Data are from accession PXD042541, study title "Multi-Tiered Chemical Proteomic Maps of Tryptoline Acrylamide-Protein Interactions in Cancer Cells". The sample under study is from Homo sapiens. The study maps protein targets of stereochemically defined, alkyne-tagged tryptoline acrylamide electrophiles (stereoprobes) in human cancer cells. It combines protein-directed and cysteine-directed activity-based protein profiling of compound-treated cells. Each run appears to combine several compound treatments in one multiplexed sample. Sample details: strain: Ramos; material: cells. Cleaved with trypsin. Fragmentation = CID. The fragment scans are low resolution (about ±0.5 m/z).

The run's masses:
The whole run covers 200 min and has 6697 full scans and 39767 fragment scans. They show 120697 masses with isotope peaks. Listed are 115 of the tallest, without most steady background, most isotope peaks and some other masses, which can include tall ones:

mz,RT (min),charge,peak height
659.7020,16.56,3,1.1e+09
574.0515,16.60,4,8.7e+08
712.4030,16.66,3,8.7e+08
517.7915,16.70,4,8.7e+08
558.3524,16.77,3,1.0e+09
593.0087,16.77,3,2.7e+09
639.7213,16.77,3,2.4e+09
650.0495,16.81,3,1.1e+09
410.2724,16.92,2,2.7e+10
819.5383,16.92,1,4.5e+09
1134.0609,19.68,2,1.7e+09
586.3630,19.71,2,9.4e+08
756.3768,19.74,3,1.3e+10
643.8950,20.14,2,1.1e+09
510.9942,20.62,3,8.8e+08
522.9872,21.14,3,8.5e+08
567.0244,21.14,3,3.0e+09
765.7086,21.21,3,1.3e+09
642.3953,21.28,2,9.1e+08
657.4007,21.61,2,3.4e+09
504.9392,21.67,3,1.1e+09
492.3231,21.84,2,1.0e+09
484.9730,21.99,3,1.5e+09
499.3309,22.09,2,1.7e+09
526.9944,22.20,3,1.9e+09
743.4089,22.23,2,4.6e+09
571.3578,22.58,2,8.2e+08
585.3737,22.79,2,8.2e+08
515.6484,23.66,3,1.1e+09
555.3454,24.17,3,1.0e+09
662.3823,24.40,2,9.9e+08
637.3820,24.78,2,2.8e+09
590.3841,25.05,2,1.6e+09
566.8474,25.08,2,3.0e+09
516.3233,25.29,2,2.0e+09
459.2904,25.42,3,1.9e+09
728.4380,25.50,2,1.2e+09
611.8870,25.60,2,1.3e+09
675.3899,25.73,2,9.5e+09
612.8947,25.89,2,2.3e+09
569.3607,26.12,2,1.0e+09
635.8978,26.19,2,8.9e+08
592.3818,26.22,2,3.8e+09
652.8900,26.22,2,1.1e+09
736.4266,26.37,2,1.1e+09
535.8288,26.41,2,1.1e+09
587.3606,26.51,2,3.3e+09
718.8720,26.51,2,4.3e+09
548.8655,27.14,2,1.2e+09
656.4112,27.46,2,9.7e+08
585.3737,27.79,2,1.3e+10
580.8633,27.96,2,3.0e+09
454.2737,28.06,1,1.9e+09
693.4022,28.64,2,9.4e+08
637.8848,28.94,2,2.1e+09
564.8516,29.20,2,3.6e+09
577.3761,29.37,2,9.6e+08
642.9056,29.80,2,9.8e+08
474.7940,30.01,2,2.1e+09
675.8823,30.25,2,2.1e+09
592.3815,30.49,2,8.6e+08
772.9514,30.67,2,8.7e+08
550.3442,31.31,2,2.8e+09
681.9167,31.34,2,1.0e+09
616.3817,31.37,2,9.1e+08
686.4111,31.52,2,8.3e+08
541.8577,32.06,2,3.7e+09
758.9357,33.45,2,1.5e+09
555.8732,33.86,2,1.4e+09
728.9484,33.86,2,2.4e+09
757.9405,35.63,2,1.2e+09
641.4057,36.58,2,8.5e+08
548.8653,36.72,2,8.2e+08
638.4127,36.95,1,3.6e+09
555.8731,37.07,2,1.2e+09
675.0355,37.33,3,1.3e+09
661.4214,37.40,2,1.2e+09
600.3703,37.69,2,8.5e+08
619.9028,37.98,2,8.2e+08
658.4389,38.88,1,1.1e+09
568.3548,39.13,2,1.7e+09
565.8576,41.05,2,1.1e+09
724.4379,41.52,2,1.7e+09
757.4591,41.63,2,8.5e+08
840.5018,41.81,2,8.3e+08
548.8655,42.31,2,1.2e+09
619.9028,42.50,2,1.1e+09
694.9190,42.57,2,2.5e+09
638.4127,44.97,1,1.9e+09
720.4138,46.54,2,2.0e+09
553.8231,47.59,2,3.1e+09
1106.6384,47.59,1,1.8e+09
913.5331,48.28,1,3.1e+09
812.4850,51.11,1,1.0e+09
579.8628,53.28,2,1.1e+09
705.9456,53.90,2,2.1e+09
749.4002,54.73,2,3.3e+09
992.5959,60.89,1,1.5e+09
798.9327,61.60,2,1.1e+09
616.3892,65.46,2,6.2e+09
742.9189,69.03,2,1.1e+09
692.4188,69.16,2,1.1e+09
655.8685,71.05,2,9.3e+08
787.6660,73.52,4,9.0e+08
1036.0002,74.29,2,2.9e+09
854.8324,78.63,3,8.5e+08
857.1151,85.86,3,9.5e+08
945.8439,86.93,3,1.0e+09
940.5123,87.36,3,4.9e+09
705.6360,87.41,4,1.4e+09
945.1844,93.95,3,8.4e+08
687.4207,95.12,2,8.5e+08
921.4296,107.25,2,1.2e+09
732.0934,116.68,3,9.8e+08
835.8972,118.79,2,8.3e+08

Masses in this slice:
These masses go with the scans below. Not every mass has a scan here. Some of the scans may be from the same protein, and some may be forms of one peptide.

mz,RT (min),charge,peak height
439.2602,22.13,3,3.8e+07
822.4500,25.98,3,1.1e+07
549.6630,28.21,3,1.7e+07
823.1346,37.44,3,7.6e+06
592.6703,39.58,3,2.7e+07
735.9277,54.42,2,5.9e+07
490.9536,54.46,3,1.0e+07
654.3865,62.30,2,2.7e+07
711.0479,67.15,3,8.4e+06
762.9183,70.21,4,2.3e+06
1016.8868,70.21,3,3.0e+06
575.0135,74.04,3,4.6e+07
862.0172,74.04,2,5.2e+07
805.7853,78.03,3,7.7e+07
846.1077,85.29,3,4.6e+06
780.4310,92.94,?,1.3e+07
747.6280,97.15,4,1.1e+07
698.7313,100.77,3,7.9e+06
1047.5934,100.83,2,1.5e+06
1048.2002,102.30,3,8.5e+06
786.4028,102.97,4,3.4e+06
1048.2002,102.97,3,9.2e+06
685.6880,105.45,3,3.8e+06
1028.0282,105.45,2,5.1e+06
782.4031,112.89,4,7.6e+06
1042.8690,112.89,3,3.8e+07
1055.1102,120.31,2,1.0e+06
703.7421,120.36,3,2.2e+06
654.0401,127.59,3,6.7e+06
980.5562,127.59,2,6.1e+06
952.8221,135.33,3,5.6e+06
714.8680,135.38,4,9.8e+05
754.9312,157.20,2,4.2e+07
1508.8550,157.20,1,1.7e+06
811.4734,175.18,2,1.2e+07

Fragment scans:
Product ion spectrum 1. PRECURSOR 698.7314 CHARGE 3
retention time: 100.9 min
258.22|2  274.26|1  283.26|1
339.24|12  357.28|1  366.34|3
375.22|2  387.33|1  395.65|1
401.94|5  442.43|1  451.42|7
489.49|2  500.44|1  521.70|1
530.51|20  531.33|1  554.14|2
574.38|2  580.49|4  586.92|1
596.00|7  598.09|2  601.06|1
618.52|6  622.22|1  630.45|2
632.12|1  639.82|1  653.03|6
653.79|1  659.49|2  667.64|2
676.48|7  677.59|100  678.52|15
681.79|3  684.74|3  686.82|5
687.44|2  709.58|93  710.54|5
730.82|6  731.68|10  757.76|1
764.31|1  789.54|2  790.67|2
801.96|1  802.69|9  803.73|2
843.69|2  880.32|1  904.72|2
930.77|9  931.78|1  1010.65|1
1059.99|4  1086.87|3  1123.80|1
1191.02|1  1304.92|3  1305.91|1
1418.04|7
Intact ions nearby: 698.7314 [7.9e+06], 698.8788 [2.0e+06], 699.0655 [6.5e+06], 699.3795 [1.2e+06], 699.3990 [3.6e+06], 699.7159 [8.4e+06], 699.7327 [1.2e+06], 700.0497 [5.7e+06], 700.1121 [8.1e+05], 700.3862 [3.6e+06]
Proposed peptide: [TMTpro]-ALEIAQEMNIPEK[TMTpro] - 0.99
Protein: Pogo transposable element with KRAB domain (POGK, Q9P215)
Peak identities: 339.24: y3 2+, 401.94: b5 2+, 451.42: y1, 530.51: b7 2+, 580.49: y2, 596.00: b8 2+, 618.52: b3, 653.03: b9 2+, 659.49: y3-H2O, 677.59: y3, 678.52: y3 M+1, 709.58: b10 2+, 731.68: b4, 802.69: b5, 803.73: b5 M+1, 904.72: y5, 930.77: b6, 931.78: b6 M+1, 1304.92: b9, 1305.91: b9 M+1, 1418.04: b10

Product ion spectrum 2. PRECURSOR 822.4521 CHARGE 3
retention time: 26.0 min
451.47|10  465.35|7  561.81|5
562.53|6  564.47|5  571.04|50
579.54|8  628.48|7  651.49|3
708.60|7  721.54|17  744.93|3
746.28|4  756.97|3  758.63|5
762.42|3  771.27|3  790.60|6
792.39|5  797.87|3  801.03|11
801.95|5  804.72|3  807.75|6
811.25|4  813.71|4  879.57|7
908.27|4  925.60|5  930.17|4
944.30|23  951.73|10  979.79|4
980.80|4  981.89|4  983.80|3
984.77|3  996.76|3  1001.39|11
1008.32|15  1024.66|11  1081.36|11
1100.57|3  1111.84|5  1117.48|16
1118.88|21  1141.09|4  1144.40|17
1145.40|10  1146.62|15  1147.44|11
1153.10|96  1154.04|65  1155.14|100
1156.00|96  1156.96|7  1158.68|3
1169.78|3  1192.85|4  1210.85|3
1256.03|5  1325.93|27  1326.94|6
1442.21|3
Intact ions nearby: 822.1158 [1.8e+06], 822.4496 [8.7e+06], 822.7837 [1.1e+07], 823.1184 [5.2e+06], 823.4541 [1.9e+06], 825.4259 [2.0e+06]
Proposed peptide: [TMTpro]-C[Carbamidomethyl]VSC[Carbamidomethyl]NVSVDK[TMTpro]EQK[TMTpro] - 0.99
Protein: Protein Mis18-alpha (MIS18A, Q9NYP9)
Peak identities: 451.47: y1, 465.35: b1, 562.53: y2-NH3, 564.47: b2, 571.04: y4 2+, 579.54: y2, 651.49: b3, 708.60: y3, 721.54: y7 2+, 771.27: y8 2+, 879.57: b10 2+, 908.27: y10 2+, 925.60: b5, 944.30: b11 2+, 951.73: y11 2+, 1001.39: y12 2+, 1008.32: b12 2+, 1024.66: b6, 1210.85: b8, 1256.03: y5, 1325.93: b9, 1326.94: b9 M+1

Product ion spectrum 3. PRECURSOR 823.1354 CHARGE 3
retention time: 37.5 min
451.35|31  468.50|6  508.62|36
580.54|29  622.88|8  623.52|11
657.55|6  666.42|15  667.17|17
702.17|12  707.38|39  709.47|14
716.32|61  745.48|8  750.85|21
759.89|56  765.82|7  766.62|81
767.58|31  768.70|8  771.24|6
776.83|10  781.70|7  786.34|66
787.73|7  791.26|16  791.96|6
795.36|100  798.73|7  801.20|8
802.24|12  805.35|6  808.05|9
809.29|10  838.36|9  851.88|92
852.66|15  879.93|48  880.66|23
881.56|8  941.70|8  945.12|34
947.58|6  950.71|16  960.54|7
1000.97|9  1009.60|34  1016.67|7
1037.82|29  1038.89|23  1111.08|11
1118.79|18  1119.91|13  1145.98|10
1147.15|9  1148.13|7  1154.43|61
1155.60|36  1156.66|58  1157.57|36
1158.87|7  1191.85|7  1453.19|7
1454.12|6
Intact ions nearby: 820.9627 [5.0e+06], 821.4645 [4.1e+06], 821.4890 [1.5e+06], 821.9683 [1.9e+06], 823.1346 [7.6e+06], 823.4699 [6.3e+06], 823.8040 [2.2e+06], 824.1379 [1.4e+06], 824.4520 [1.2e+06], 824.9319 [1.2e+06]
Proposed peptide: [TMTpro]-YK[TMTpro]DTQSVSAIGEEK[TMTpro] - 0.99
Protein: RNA-binding protein 28 (RBM28, Q9NW13)
Peak identities: 451.35: y1, 468.50: b1, 508.62: b3 2+, 580.54: y2, 666.42: b6 2+, 709.47: y3, 716.32: b7 2+, 750.85: b8-H2O 2+, 759.89: b8 2+, 766.62: y4, 767.58: y4 M+1, 786.34: b9-H2O 2+, 795.36: b9 2+, 851.88: b10 2+, 879.93: y5 or b11 2+, 950.71: y6, 1000.97: y13 2+, 1037.82: y7, 1038.89: y7 M+1, 1118.79: y8-H2O, 1119.91: y8-H2O M+1, 1453.19: y11, 1454.12: y11 M+1

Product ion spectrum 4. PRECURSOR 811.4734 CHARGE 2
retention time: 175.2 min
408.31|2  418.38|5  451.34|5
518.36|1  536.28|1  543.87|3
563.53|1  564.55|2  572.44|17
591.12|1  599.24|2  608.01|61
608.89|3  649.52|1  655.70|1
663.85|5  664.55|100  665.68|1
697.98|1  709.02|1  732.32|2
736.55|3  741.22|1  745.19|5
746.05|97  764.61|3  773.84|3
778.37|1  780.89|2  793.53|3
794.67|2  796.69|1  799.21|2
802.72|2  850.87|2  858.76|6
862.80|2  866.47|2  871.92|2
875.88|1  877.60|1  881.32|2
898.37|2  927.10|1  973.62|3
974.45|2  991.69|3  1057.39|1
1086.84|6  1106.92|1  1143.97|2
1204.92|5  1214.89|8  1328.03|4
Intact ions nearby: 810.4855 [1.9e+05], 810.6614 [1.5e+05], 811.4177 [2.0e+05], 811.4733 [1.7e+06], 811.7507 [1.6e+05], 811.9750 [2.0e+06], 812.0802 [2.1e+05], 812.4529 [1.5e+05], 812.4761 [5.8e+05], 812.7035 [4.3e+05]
Proposed peptide: [TMTpro]-LPETIDLGALYL - 0.99
Protein: Pleckstrin (PLEK, P08567)
Peak identities: 418.38: b1, 572.44: b8 2+, 764.61: y7, 802.72: prec-H2O 2+, 858.76: b5, 973.62: b6, 974.45: b6 M+1, 1086.84: b7, 1204.92: y11, 1214.89: b9, 1328.03: b10

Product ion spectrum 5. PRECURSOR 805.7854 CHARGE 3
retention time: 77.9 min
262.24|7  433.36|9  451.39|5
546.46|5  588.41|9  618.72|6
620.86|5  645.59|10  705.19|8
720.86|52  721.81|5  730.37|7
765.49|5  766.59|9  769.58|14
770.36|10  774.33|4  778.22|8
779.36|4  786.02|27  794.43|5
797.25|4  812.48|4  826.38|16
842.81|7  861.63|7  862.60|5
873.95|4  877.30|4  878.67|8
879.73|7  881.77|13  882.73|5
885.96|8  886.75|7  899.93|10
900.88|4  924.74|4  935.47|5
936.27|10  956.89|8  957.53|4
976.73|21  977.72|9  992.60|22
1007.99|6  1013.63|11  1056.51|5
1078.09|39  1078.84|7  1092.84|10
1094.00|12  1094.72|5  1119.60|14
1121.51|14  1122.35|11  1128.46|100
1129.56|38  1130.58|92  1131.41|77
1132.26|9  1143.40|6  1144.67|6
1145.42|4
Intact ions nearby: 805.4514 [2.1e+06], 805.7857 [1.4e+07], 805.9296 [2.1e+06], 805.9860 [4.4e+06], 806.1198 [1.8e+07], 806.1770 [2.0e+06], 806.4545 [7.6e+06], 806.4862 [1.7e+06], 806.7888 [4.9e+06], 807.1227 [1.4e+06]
Proposed peptide: [TMTpro]-QIVSEDK[TMTpro]ELFNLESR - 0.99
Protein: Protein Mis18-alpha (MIS18A, Q9NYP9)
Peak identities: 262.24: y2, 433.36: b1, 546.46: b2, 645.59: b3, 705.19: b7 2+, 720.86: y9 2+, 765.49: y6, 769.58: b8 2+, 778.22: y10 2+, 826.38: b9 2+, 861.63: b5, 862.60: b5 M+1, 878.67: y7, 885.96: y12 2+, 899.93: b10 2+, 935.47: y13 2+, 956.89: b11 2+, 976.73: b6, 977.72: b6 M+1, 1078.09: b13 2+, 1121.51: b14 2+

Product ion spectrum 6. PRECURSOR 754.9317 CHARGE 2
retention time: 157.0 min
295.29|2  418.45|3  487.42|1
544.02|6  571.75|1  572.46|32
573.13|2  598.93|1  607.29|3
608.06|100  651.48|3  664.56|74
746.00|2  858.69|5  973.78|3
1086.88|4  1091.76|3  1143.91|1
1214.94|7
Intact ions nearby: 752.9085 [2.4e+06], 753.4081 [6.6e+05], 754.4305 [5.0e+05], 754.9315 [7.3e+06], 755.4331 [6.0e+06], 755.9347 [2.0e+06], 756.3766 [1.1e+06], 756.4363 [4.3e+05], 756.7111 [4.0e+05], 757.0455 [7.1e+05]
Against scan 4, the neutral mass is about 113.08 Da lighter. The peaks in common include scan 4's b1, b5, b6, b7 and b9. Shifted by that mass: scan 4's y7 to 651.48 (y6 here), y11 to 1091.76 (y10 here).
Proposed peptide: [TMTpro]-LPETIDLGALY - 0.90
Protein: Pleckstrin (PLEK, P08567)
Peak identities: 295.29: y2, 418.45: b1, 651.48: y6, 746.00: prec-H2O 2+, 858.69: b5, 973.78: b6, 1086.88: b7, 1091.76: y10, 1143.91: b8, 1214.94: b9

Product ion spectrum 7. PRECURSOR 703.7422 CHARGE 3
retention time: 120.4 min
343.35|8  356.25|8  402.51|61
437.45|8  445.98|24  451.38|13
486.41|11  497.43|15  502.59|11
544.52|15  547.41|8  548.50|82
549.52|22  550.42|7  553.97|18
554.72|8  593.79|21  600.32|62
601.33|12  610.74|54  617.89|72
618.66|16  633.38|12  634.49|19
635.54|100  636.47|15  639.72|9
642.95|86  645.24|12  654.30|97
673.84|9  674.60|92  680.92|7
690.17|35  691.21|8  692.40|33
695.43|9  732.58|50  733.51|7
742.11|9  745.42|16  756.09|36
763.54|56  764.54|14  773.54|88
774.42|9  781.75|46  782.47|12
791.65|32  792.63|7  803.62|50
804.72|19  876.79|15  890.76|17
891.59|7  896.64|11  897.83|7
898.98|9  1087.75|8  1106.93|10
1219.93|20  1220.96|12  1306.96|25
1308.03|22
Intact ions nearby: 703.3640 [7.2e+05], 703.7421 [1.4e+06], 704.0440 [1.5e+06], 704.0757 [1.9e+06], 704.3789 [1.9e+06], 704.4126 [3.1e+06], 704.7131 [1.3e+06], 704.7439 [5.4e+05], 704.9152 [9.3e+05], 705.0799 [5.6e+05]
Proposed peptide: [TMTpro]-TLDFDPLLSPASPK[TMTpro] - 0.99
Protein: Akirin-2 (AKIRIN2, Q53H80)
Peak identities: 402.51: y5 2+, 445.98: y6 2+, 451.38: y1, 497.43: b6 2+, 502.59: y7 2+, 548.50: y2, 549.52: y2 M+1, 553.97: b7 2+, 610.74: b8 2+, 634.49: b3, 635.54: y3, 636.47: y3 M+1, 654.30: b9 2+, 763.54: b4-H2O, 764.54: b4-H2O M+1, 781.75: b12 2+, 803.62: y5, 804.72: y5 M+1, 890.76: y6, 891.59: y6 M+1, 896.64: b5, 897.83: b5 M+1, 1219.93: b8, 1220.96: b8 M+1, 1306.96: b9, 1308.03: b9 M+1

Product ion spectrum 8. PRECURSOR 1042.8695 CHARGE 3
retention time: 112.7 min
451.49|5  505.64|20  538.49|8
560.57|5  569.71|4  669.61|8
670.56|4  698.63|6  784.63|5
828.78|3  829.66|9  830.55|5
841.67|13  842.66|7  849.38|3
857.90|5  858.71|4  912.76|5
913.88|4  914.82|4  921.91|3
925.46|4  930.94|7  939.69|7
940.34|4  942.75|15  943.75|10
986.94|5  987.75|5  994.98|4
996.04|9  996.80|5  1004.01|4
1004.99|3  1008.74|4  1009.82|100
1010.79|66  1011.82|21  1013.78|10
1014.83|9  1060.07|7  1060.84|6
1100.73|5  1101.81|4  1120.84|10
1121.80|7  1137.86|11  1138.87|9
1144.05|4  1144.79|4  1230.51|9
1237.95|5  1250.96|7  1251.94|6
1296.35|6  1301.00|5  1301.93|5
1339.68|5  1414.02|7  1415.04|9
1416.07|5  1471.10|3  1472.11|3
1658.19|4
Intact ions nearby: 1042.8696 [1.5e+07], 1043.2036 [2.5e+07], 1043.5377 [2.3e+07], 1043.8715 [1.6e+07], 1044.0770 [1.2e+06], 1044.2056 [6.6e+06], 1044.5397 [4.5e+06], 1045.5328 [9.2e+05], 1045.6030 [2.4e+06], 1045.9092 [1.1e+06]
Proposed peptide: NRQEGLMIASSLLNEGYLQPAGDMSK[TMTpro] - 0.99
Protein: Pleckstrin (PLEK, P08567)
Peak identities: 451.49: y1, 505.64: y7 2+, 538.49: y2, 569.71: y8 2+, 669.61: y3, 670.56: y3 M+1, 698.63: b6, 784.63: y4, 829.66: b7, 830.55: b7 M+1, 841.67: y5, 842.66: y5 M+1, 912.76: y6, 942.75: b8, 943.75: b8 M+1, 1009.82: y7, 1010.79: y7 M+1, 1013.78: b9, 1100.73: b10, 1101.81: b10 M+1, 1120.84: y8-NH3, 1121.80: y8-NH3 M+1, 1137.86: y8, 1138.87: y8 M+1, 1144.05: b21 2+, 1250.96: y9, 1251.94: y9 M+1, 1301.00: b12, 1301.93: b12 M+1, 1471.10: y11, 1472.11: y11 M+1

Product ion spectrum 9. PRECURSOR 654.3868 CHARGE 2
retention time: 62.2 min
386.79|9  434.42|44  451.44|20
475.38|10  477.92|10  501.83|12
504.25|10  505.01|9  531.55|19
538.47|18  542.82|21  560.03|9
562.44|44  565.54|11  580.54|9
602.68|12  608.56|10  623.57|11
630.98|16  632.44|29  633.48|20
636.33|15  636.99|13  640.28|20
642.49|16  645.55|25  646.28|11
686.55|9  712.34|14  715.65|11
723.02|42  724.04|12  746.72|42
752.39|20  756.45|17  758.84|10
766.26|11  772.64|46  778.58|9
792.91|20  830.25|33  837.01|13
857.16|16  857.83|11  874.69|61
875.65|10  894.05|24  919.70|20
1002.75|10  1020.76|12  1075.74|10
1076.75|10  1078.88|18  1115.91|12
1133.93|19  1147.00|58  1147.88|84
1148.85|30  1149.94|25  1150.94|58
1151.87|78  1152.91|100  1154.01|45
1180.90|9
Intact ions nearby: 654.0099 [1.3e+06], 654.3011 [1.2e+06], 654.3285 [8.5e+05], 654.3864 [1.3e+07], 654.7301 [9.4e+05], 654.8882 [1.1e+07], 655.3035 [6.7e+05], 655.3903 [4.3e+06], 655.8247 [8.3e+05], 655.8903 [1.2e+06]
Proposed peptide: [TMTpro]-EQPLFTLR - 0.98
Protein: Akirin-2 (AKIRIN2, Q53H80)
Peak identities: 434.42: b1, 562.44: b2, 642.49: b3-NH3, 645.55: prec-H2O 2+, 746.72: y6, 772.64: b4, 874.69: y7, 875.65: y7 M+1, 919.70: b5, 1002.75: b6-H2O, 1020.76: b6, 1133.93: b7

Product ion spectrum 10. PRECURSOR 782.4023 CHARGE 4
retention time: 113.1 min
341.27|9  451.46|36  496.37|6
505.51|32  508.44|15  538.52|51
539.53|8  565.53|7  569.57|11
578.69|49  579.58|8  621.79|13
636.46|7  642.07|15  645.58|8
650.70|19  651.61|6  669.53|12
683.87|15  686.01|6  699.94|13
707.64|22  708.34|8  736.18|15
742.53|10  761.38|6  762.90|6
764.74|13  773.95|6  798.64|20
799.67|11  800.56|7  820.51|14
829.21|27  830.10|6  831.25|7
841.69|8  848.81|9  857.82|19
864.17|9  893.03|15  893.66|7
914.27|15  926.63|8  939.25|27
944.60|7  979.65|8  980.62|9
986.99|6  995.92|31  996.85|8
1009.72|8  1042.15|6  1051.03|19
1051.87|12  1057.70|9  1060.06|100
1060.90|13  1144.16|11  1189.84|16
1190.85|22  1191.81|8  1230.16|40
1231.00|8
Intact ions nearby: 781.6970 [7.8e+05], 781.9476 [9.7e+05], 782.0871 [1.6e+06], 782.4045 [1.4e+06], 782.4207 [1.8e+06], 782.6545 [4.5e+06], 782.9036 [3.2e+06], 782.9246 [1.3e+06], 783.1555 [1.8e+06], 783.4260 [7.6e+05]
The same neutral mass as scan 8, in a different charge state and at about the same time. Shared peaks include that scan's y1, y2, y3, y5, y7, y7 2+ and y8 2+.
Proposed peptide: NRQEGLMIASSLLNEGYLQPAGDMSK[TMTpro] - 0.99
Protein: Pleckstrin (PLEK, P08567)
Peak identities: 451.46: y1, 505.51: y7 2+, 538.52: y2, 539.53: y2 M+1, 569.57: y8 2+, 669.53: y3, 707.64: b13 2+ or y10 2+, 736.18: y11 2+, 764.74: b14 2+, 829.21: b15 2+, 841.69: y5, 857.82: y13 2+ or b16 2+, 914.27: y14 2+, 939.25: b17 2+, 995.92: b18 2+, 1009.72: y7, 1057.70: y17 2+

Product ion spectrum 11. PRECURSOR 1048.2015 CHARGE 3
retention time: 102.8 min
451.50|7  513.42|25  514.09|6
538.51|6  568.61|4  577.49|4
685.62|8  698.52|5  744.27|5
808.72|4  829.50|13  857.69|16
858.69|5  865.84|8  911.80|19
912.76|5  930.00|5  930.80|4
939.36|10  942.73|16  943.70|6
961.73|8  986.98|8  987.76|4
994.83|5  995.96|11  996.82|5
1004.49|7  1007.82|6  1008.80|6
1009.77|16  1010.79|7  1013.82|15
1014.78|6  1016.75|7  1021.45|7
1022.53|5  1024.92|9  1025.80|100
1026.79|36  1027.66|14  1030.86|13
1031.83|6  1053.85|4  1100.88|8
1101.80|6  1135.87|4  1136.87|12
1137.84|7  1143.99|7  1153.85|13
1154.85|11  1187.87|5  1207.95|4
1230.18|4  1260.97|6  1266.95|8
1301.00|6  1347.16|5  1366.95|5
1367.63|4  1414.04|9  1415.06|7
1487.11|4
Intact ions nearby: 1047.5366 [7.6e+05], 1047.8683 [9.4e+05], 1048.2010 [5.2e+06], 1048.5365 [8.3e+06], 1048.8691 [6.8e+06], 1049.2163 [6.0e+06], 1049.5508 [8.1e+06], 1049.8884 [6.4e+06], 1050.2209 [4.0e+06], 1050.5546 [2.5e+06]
Relative to scan 8, this peptide measures about 16.00 Da heavier. Shared peaks include scan 8's b8, b9, b10, b12, b21 2+, y1 and y2. Shifted by that mass, divided by the ion's charge: that scan's y3 to 685.62, y5 to 857.69, y7 to 1025.80, y7 2+ to 513.42, y8 to 1153.85.
Proposed peptide: NRQEGLMIASSLLNEGYLQPAGDM[Oxidation]SK[TMTpro] - 0.98
Protein: Pleckstrin (PLEK, P08567)
Peak identities: 451.50: y1, 513.42: y7 2+, 538.51: y2, 685.62: y3, 744.27: y11 2+, 808.72: y12 2+, 857.69: y5, 858.69: y5 M+1, 865.84: y13 2+, 939.36: b17 2+, 942.73: b8, 943.70: b8 M+1, 995.96: b18 2+, 1007.82: y7-H2O, 1013.82: b9, 1014.78: b9 M+1, 1025.80: y7, 1026.79: y7 M+1, 1100.88: b10, 1101.80: b10 M+1, 1136.87: y8-NH3, 1137.84: y8-NH3 M+1, 1143.99: b21 2+, 1153.85: y8, 1154.85: y8 M+1, 1187.87: b11, 1266.95: y9, 1301.00: b12, 1414.04: b13, 1415.06: b13 M+1, 1487.11: y11

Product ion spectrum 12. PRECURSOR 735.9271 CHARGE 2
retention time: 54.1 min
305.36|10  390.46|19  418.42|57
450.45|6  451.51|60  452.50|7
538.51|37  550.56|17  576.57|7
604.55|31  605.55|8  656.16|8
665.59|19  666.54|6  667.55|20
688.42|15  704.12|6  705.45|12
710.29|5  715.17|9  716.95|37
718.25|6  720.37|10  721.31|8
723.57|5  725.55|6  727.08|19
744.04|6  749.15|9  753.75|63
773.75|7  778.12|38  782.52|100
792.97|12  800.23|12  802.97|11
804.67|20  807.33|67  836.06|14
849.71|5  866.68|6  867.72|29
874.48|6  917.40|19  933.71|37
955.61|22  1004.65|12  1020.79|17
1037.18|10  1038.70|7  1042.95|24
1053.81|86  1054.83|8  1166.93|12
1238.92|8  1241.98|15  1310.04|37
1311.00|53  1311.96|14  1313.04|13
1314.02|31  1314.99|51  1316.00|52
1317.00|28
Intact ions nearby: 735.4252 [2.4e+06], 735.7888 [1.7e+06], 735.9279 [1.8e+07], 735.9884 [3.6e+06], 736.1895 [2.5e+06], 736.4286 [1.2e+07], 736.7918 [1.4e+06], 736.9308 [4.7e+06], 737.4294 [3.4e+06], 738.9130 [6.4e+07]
Proposed peptide: [TMTpro]-LWEAESK[TMTpro] - 0.90
Protein: Protein Mis18-alpha (MIS18A, Q9NYP9)
Peak identities: 390.46: a1, 418.42: b1, 451.51: y1, 452.50: y1 M+1, 538.51: y2, 576.57: a2, 604.55: b2, 605.55: b2 M+1, 667.55: y3, 705.45: a3, 727.08: prec-H2O 2+, 804.67: b4, 849.71: y5-H2O, 867.72: y5, 933.71: b5, 1020.79: b6, 1053.81: y6, 1054.83: y6 M+1

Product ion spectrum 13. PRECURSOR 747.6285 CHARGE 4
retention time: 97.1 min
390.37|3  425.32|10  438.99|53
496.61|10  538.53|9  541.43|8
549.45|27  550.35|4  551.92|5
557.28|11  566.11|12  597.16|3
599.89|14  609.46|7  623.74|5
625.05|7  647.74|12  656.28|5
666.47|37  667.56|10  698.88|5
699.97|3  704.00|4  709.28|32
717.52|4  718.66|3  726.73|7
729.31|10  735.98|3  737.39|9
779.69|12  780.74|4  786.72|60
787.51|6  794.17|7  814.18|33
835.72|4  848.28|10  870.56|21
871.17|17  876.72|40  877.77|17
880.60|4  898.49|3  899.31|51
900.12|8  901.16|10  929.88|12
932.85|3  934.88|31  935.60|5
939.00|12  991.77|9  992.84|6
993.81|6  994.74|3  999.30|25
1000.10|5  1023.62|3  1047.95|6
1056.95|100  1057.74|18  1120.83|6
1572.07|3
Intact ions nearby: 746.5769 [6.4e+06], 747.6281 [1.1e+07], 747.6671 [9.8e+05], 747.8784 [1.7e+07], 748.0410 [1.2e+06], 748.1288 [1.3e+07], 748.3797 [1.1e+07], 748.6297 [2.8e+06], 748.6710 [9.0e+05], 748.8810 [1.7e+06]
Proposed peptide: [TMTpro]-EDPAYLHYYDPAGAEDPLGAIHLR - 0.99
Protein: Pleckstrin (PLEK, P08567)
Peak identities: 390.37: y7 2+, 425.32: y3, 438.99: y8 2+, 496.61: y9 2+, 538.53: y4, 549.45: b2, 550.35: b2 M+1, 566.11: b7 2+ or y16 3+, 609.46: y5, 625.05: y12 2+, 647.74: b8 2+, 666.47: y6, 667.56: y6 M+1, 709.28: y14 2+, 717.52: b4, 729.31: b9 2+, 779.69: y7, 780.74: y7 M+1, 786.72: b10 2+, 814.18: y22 3+, 848.28: y16 2+, 870.56: b12 2+, 876.72: y8, 877.77: y8 M+1, 880.60: b5, 899.31: b13 2+, 901.16: b22 3+, 929.88: y17 2+, 934.88: b14 2+, 991.77: y9, 992.84: y9 M+1, 993.81: b6, 994.74: b6 M+1, 999.30: b15 2+, 1056.95: b16 2+, 1120.83: y10, 1572.07: b10

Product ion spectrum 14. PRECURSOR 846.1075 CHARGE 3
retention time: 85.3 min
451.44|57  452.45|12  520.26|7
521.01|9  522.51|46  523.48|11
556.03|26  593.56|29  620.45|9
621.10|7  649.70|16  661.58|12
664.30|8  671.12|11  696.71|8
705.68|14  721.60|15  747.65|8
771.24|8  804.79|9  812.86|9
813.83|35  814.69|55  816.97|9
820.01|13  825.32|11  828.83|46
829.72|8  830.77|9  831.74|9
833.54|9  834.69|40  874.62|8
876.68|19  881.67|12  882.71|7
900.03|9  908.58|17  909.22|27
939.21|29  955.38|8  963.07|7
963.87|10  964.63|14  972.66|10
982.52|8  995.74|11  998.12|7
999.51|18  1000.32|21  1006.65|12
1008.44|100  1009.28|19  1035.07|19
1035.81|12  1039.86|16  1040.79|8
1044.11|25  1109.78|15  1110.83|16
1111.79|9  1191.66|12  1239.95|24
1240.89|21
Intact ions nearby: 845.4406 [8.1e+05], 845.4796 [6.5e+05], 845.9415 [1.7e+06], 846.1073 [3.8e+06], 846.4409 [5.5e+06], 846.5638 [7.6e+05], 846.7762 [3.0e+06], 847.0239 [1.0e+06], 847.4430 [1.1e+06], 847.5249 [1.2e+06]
Proposed peptide: [TMTpro]-LMVVEYAESTNNC[Carbamidomethyl]QAAK[TMTpro] - 0.99
Protein: Pogo transposable element with KRAB domain (POGK, Q9P215)
Peak identities: 451.44: y1, 452.45: y1 M+1, 522.51: y2, 523.48: y2 M+1, 593.56: y3, 620.45: b8 2+, 649.70: y9 2+, 721.60: y4, 747.65: b4, 828.83: b12 2+, 876.68: b5, 881.67: y5, 882.71: y5 M+1, 908.58: b13 2+, 972.66: b14 2+, 995.74: y6, 1008.44: b15 2+, 1039.86: b6, 1040.79: b6 M+1, 1109.78: y7, 1110.83: b7, 1111.79: b7 M+1

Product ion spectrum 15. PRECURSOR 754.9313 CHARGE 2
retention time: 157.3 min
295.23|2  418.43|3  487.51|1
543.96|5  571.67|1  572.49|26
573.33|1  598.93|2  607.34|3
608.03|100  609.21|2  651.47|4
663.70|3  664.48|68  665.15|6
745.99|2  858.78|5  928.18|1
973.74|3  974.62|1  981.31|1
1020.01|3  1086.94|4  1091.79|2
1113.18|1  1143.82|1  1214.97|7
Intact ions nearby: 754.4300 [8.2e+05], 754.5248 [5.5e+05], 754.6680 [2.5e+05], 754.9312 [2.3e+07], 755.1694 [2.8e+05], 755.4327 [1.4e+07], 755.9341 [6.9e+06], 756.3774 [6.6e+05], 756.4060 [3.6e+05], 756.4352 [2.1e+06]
Same precursor as scan 6 and at about the same time. The peaks in common include that scan's b1, b5, b6, b7, b8, b9, y6 and y10.
Proposed peptide: [TMTpro]-LPETIDLGALY - 0.90
Protein: Pleckstrin (PLEK, P08567)
Peak identities: 418.43: b1, 487.51: a2, 572.49: b8 2+, 651.47: y6, 745.99: prec-H2O 2+, 858.78: b5, 973.74: b6, 974.62: b6 M+1, 1086.94: b7, 1091.79: y10, 1143.82: b8, 1214.97: b9

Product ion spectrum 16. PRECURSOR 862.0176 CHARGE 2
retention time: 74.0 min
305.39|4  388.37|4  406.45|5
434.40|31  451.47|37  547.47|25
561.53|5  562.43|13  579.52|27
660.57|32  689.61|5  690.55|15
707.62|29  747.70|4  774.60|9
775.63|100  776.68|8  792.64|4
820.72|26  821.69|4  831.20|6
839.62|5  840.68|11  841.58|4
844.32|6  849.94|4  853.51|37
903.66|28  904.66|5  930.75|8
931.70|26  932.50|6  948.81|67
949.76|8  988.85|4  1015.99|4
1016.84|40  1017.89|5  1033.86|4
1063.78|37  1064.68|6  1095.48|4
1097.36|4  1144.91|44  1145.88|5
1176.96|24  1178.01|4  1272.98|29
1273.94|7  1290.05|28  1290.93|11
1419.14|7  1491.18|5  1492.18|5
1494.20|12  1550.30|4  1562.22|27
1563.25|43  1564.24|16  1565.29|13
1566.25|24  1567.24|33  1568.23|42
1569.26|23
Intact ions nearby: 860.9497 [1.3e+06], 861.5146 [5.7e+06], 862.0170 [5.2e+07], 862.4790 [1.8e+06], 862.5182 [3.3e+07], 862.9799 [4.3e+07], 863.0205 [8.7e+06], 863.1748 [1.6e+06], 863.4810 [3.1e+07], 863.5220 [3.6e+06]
Proposed peptide: [TMTpro]-ELLDQLQQK[TMTpro] - 0.99
Protein: Dimethyladenosine transferase 2, mitochondrial (TFB2M, Q9H5Q4)
Peak identities: 406.45: a1, 434.40: b1, 451.47: y1, 547.47: b2, 561.53: y2-H2O, 562.43: y2-NH3, 579.52: y2, 660.57: b3, 689.61: y3-H2O, 690.55: y3-NH3, 707.62: y3, 747.70: a4, 775.63: b4, 776.68: b4 M+1, 820.72: y4, 821.69: y4 M+1, 903.66: b5, 904.66: b5 M+1, 930.75: y5-H2O, 931.70: y5-NH3, 948.81: y5, 949.76: y5 M+1, 988.85: a6, 1016.84: b6, 1017.89: b6 M+1, 1063.78: y6, 1064.68: y6 M+1, 1144.91: b7, 1145.88: b7 M+1, 1176.96: y7, 1178.01: y7 M+1, 1272.98: b8 or y8-NH3, 1290.05: y8, 1290.93: y8 M+1

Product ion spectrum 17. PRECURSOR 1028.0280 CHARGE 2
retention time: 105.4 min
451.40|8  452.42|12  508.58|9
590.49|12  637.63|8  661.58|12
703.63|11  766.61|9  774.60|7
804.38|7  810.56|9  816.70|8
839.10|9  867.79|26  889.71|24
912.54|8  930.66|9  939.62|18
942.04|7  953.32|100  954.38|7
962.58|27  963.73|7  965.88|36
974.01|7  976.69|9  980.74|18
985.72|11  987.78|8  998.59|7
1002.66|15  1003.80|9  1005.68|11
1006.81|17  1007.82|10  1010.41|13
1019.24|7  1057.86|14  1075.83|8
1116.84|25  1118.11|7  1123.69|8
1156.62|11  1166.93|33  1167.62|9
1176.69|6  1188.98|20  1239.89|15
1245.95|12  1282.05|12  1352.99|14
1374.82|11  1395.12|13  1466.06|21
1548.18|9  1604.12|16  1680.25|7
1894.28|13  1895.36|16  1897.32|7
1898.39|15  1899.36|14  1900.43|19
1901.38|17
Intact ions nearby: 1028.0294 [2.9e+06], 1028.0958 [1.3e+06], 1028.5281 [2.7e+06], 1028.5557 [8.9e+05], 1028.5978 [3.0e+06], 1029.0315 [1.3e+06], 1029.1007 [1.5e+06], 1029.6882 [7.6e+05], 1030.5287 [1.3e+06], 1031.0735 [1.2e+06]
Proposed peptide: [TMTpro]-FTQEEWNLLSEAQR - 0.99
Protein: Zinc finger protein 552 (ZNF552, Q9H707) (or a close relative)
Peak identities: 452.42: b1, 590.49: y5, 703.63: y6, 810.56: b4, 816.70: y7, 930.66: y8, 939.62: b5, 1019.24: prec-H2O 2+, 1116.84: y9, 1239.89: b7, 1245.95: y10, 1352.99: b8, 1374.82: y11, 1466.06: b9, 1604.12: y13

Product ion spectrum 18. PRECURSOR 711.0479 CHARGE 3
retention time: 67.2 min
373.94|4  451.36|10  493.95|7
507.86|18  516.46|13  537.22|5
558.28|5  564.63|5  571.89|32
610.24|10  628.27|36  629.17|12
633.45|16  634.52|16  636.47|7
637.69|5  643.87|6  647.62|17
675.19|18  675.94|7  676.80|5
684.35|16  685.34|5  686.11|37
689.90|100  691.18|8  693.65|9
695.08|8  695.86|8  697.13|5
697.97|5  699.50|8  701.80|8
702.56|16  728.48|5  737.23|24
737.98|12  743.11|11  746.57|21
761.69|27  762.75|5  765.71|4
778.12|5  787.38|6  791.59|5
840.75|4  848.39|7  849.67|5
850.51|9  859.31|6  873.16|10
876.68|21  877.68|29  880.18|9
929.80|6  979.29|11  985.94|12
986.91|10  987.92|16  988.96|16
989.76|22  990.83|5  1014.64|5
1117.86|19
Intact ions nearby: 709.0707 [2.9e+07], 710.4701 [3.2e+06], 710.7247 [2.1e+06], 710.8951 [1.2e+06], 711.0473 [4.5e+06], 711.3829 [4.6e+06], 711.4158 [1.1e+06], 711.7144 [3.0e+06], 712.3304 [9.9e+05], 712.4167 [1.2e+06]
Proposed peptide: [TMTpro]-EAQIMHQLDNPYIVR - 0.99
Protein: Tyrosine-protein kinase ZAP-70 (ZAP70, P43403)
Peak identities: 571.89: b7 2+, 628.27: y10 2+, 633.45: b3, 647.62: y5, 686.11: b9 2+, 693.65: y11 2+, 743.11: b10 2+, 746.57: b4, 761.69: y6, 762.75: y6 M+1, 791.59: b11 2+, 873.16: b12 2+, 876.68: y7, 877.68: b5, 929.80: b13 2+, 979.29: b14 2+, 989.76: y8, 990.83: y8 M+1, 1014.64: b6, 1117.86: y9

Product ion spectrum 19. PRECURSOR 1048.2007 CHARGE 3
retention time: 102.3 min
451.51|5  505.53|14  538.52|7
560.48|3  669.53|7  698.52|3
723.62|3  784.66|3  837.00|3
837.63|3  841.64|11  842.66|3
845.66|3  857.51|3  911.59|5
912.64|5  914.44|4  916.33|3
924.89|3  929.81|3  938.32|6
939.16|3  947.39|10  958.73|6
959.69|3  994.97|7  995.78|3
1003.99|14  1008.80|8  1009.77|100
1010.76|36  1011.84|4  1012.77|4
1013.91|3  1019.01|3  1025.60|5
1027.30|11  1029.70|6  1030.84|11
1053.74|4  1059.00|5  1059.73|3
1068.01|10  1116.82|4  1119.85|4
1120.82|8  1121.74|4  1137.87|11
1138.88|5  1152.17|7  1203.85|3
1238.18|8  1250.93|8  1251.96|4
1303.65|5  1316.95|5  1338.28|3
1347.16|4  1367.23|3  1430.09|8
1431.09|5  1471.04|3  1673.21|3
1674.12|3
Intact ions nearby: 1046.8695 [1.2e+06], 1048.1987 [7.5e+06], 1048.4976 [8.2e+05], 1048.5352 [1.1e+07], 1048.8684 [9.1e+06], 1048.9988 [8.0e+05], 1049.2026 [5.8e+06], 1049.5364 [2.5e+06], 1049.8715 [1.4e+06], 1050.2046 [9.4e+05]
Against scan 8, the neutral mass is about 15.99 Da heavier. Shared peaks include that scan's y4, y5, y6, y7, y7 2+, y8, y9 and y11. Shifted by that mass: that scan's b7 to 845.66, b8 to 958.73, b9 to 1029.70, b10 to 1116.82, b12 to 1316.95.
Proposed peptide: NRQEGLM[Oxidation]IASSLLNEGYLQPAGDMSK[TMTpro] - 0.99
Protein: Pleckstrin (PLEK, P08567)
Peak identities: 451.51: y1, 505.53: y7 2+, 538.52: y2, 669.53: y3, 698.52: b6, 784.66: y4, 837.00: b15 2+, 841.64: y5, 842.66: y5 M+1, 845.66: b7, 912.64: y6, 947.39: b17 2+, 958.73: b8, 959.69: b8 M+1, 1003.99: b18 2+, 1009.77: y7, 1010.76: y7 M+1, 1029.70: b9, 1068.01: b19 2+, 1116.82: b10, 1119.85: y8-H2O, 1120.82: y8-NH3, 1121.74: y8-NH3 M+1, 1137.87: y8, 1138.88: y8 M+1, 1203.85: b11, 1250.93: y9, 1251.96: y9 M+1, 1316.95: b12, 1471.04: y11

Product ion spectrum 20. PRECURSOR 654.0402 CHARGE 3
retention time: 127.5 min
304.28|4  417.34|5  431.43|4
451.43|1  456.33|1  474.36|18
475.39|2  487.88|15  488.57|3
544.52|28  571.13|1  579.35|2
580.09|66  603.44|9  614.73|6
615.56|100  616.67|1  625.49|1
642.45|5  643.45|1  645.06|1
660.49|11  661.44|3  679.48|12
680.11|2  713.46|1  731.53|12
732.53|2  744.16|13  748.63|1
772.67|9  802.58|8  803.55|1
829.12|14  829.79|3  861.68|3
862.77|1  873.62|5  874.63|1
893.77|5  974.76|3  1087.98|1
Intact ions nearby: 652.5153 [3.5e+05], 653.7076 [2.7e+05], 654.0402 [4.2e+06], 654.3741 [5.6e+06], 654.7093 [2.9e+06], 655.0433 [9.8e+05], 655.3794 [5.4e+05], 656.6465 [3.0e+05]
Proposed peptide: [TMTpro]-SNELLLLAAAGEGLER - 0.99
Protein: Mitochondrial protein C2orf69 (C2orf69, Q8N8R5)
Peak identities: 304.28: y2, 417.34: y3, 431.43: b5 2+, 474.36: y4, 475.39: y4 M+1, 487.88: b6 2+, 544.52: b7 2+, 580.09: b8 2+, 603.44: y5, 615.56: b9 2+, 642.45: y6-H2O, 643.45: y6-H2O M+1, 660.49: y6, 661.44: y6 M+1, 679.48: b11 2+, 731.53: y7, 732.53: y7 M+1, 744.16: b12 2+, 772.67: b13 2+, 802.58: y8, 803.55: y8 M+1, 829.12: b14 2+, 861.68: b5, 862.77: b5 M+1, 873.62: y9, 874.63: y9 M+1, 893.77: b15 2+, 974.76: b6

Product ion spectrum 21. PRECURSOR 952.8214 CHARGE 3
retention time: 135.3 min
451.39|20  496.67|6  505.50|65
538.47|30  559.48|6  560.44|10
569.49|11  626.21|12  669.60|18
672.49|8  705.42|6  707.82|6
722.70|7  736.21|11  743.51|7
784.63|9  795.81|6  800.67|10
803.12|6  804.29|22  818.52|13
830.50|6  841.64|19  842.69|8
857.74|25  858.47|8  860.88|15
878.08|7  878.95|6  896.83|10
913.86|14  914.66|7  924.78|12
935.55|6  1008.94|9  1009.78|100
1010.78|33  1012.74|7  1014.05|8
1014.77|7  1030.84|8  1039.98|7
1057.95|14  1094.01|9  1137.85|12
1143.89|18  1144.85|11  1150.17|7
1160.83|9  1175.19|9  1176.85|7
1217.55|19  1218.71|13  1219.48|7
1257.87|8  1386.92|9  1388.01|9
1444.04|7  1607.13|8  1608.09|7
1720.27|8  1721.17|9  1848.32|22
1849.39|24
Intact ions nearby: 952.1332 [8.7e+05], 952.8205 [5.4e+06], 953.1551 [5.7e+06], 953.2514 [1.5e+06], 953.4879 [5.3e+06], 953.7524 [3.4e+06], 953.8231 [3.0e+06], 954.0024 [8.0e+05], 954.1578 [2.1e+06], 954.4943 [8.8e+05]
Compared with scan 10, this peptide measures about 270.14 Da lighter. The peaks in common include scan 10's y2, y3, y5, y7, y7 2+, y8 2+, y11 2+ and y17 2+. Shifted by that mass, divided by the ion's charge: scan 10's b17 2+ to 804.29 (b15 2+ here), b18 2+ to 860.88 (b16 2+ here).
Proposed peptide: QEGLMIASSLLNEGYLQPAGDMSK[TMTpro] - 0.99
Protein: Pleckstrin (PLEK, P08567)
Peak identities: 451.39: y1, 505.50: y7 2+, 538.47: y2, 559.48: b5, 569.49: y8 2+, 626.21: y9 2+, 669.60: y3, 672.49: b6, 707.82: y10 2+, 722.70: b14 2+, 736.21: y11 2+, 743.51: b7, 784.63: y4, 800.67: y12 2+, 804.29: b15 2+, 830.50: b8, 841.64: y5, 842.69: y5 M+1, 857.74: y13 2+, 860.88: b16 2+, 924.78: b17 2+, 1008.94: b19 2+, 1009.78: y7, 1010.78: y7 M+1, 1012.74: b10-H2O, 1030.84: b10, 1057.95: y17 2+, 1137.85: y8, 1143.89: b11, 1144.85: b11 M+1, 1257.87: b12, 1386.92: b13, 1388.01: b13 M+1, 1444.04: b14, 1607.13: b15, 1608.09: b15 M+1, 1720.27: b16, 1721.17: b16 M+1, 1848.32: b17, 1849.39: b17 M+1

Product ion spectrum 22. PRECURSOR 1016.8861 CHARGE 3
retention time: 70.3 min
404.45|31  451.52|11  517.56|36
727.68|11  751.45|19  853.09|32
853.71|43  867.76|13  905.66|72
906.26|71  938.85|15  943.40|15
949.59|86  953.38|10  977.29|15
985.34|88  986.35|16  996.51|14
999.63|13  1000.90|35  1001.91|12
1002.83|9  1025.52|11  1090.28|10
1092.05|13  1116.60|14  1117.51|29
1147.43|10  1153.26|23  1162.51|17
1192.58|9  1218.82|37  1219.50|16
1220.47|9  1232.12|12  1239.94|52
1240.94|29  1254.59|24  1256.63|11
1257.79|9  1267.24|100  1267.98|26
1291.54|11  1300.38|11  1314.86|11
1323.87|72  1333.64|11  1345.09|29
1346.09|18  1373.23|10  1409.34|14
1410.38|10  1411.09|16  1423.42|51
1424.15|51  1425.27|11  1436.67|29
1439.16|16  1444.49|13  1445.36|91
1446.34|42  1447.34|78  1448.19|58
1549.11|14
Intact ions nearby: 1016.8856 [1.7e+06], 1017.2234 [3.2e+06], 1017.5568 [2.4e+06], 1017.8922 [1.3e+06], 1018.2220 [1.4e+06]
Proposed peptide: [TMTpro]-VLPLSADTAGDRPPDSLTASNQSK[TMTpro] - 0.99
Protein: Cysteine protease ATG4A (ATG4A, Q8WYN0)
Peak identities: 404.45: b1, 451.52: y1, 517.56: b2, 727.68: b4, 853.09: y13 2+, 867.76: y5 or b6-H2O, 905.66: b15 2+, 938.85: y6, 1000.90: b7, 1001.91: b7 M+1, 1025.52: y17 2+, 1092.05: b19 2+, 1192.58: b21 2+, 1239.94: y9, 1240.94: y9 M+1, 1256.63: b22 2+, 1549.11: y12

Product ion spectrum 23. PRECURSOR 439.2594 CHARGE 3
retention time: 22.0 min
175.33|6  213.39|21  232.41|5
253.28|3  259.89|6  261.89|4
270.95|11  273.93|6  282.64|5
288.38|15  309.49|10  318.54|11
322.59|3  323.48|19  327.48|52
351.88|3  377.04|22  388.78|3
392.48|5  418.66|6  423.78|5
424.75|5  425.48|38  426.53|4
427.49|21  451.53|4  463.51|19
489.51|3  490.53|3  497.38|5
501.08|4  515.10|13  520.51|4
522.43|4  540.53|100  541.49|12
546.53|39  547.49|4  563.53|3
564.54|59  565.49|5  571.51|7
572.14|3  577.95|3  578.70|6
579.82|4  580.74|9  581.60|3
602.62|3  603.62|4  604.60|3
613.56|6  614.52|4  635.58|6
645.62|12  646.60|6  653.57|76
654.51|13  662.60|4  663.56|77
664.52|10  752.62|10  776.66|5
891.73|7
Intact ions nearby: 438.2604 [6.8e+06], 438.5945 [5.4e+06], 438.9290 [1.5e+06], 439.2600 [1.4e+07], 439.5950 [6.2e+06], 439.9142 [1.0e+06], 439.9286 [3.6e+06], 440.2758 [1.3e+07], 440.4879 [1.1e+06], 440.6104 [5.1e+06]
Proposed peptide: [TMTpro]-SATVIDHLR - 0.99
Protein: Dimethyladenosine transferase 2, mitochondrial (TFB2M, Q9H5Q4)
Peak identities: 175.33: y1, 213.39: y3 2+, 270.95: y4 2+, 288.38: y2, 318.54: y5-H2O 2+, 323.48: b4-H2O 2+, 327.48: y5 2+, 377.04: y6 2+, 392.48: b1, 425.48: y3, 426.53: y3 M+1, 427.49: y7 2+, 463.51: b2, 515.10: b7 2+, 540.53: y4, 541.49: y4 M+1, 546.53: b3-H2O, 547.49: b3-H2O M+1, 564.54: b3, 565.49: b3 M+1, 571.51: b8 2+, 645.62: b4-H2O, 646.60: b4-H2O M+1, 653.57: y5, 654.51: y5 M+1, 663.56: b4, 664.52: b4 M+1, 752.62: y6, 776.66: b5, 891.73: b6

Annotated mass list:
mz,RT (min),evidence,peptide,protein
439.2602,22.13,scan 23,[TMTpro]-SATVIDHLR,TFB2M
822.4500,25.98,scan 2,[TMTpro]-C[Carbamidomethyl]VSC[Carbamidomethyl]NVSVDK[TMTpro]EQK[TMTpro],MIS18A
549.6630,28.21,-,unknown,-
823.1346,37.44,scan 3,[TMTpro]-YK[TMTpro]DTQSVSAIGEEK[TMTpro],RBM28
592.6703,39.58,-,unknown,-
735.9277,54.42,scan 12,[TMTpro]-LWEAESK[TMTpro],MIS18A
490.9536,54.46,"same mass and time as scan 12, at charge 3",[TMTpro]-LWEAESK[TMTpro],MIS18A
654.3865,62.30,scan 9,[TMTpro]-EQPLFTLR,AKIRIN2
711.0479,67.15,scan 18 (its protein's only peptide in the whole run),[TMTpro]-EAQIMHQLDNPYIVR,ZAP70 (rests on one peptide)
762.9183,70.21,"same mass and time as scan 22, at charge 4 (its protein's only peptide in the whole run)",[TMTpro]-VLPLSADTAGDRPPDSLTASNQSK[TMTpro],ATG4A (rests on one peptide)
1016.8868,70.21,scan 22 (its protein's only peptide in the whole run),[TMTpro]-VLPLSADTAGDRPPDSLTASNQSK[TMTpro],ATG4A (rests on one peptide)
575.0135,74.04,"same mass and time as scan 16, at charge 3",[TMTpro]-ELLDQLQQK[TMTpro],TFB2M
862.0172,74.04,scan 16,[TMTpro]-ELLDQLQQK[TMTpro],TFB2M
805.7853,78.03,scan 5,[TMTpro]-QIVSEDK[TMTpro]ELFNLESR,MIS18A
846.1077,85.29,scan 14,[TMTpro]-LMVVEYAESTNNC[Carbamidomethyl]QAAK[TMTpro],POGK
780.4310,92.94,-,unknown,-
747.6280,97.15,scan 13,[TMTpro]-EDPAYLHYYDPAGAEDPLGAIHLR,PLEK
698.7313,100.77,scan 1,[TMTpro]-ALEIAQEMNIPEK[TMTpro],POGK
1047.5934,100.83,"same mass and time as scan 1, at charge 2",[TMTpro]-ALEIAQEMNIPEK[TMTpro],POGK
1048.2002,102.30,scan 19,NRQEGLM[Oxidation]IASSLLNEGYLQPAGDMSK[TMTpro],PLEK
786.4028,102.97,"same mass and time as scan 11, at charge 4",NRQEGLMIASSLLNEGYLQPAGDM[Oxidation]SK[TMTpro],PLEK
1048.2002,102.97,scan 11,NRQEGLMIASSLLNEGYLQPAGDM[Oxidation]SK[TMTpro],PLEK
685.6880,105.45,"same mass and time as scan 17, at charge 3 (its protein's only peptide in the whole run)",[TMTpro]-FTQEEWNLLSEAQR,ZNF552 (or a close relative) (rests on one peptide)
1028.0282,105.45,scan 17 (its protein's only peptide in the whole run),[TMTpro]-FTQEEWNLLSEAQR,ZNF552 (or a close relative) (rests on one peptide)
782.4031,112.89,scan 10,NRQEGLMIASSLLNEGYLQPAGDMSK[TMTpro],PLEK
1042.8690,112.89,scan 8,NRQEGLMIASSLLNEGYLQPAGDMSK[TMTpro],PLEK
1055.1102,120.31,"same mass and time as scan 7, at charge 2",[TMTpro]-TLDFDPLLSPASPK[TMTpro],AKIRIN2
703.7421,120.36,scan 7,[TMTpro]-TLDFDPLLSPASPK[TMTpro],AKIRIN2
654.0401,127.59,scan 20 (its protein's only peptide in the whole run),[TMTpro]-SNELLLLAAAGEGLER,C2orf69 (rests on one peptide)
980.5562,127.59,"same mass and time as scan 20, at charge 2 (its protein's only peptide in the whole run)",[TMTpro]-SNELLLLAAAGEGLER,C2orf69 (rests on one peptide)
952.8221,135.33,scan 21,QEGLMIASSLLNEGYLQPAGDMSK[TMTpro],PLEK
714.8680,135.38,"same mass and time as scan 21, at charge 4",QEGLMIASSLLNEGYLQPAGDMSK[TMTpro],PLEK
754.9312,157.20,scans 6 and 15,[TMTpro]-LPETIDLGALY,PLEK
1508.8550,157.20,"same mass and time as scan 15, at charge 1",[TMTpro]-LPETIDLGALY,PLEK
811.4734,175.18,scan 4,[TMTpro]-LPETIDLGALYL,PLEK

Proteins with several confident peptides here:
- Scans 1 and 14: 2 peptides of Pogo transposable element with KRAB domain (POGK, Q9P215). These scans cover residues 206-222 and 289-301 of its 609 residues.
- Scans 2, 5 and 12: 3 peptides of Protein Mis18-alpha (MIS18A, Q9NYP9). These scans cover residues 112-124, 184-198 and 219-225 of its 233 residues.
- Scans 4, 6, 8, 10, 11, 13, 15, 19 and 21: 5 peptides of Pleckstrin (PLEK, P08567). These scans cover residues 120-131, 173-198 and 270-293 of its 350 residues.
- Scans 7 and 9: 2 peptides of Akirin-2 (AKIRIN2, Q53H80). These scans cover residues 10-23 and 139-146 of its 203 residues.
- Scans 16 and 23: 2 peptides of Dimethyladenosine transferase 2, mitochondrial (TFB2M, Q9H5Q4). These scans cover residues 287-295 and 332-340 of its 396 residues.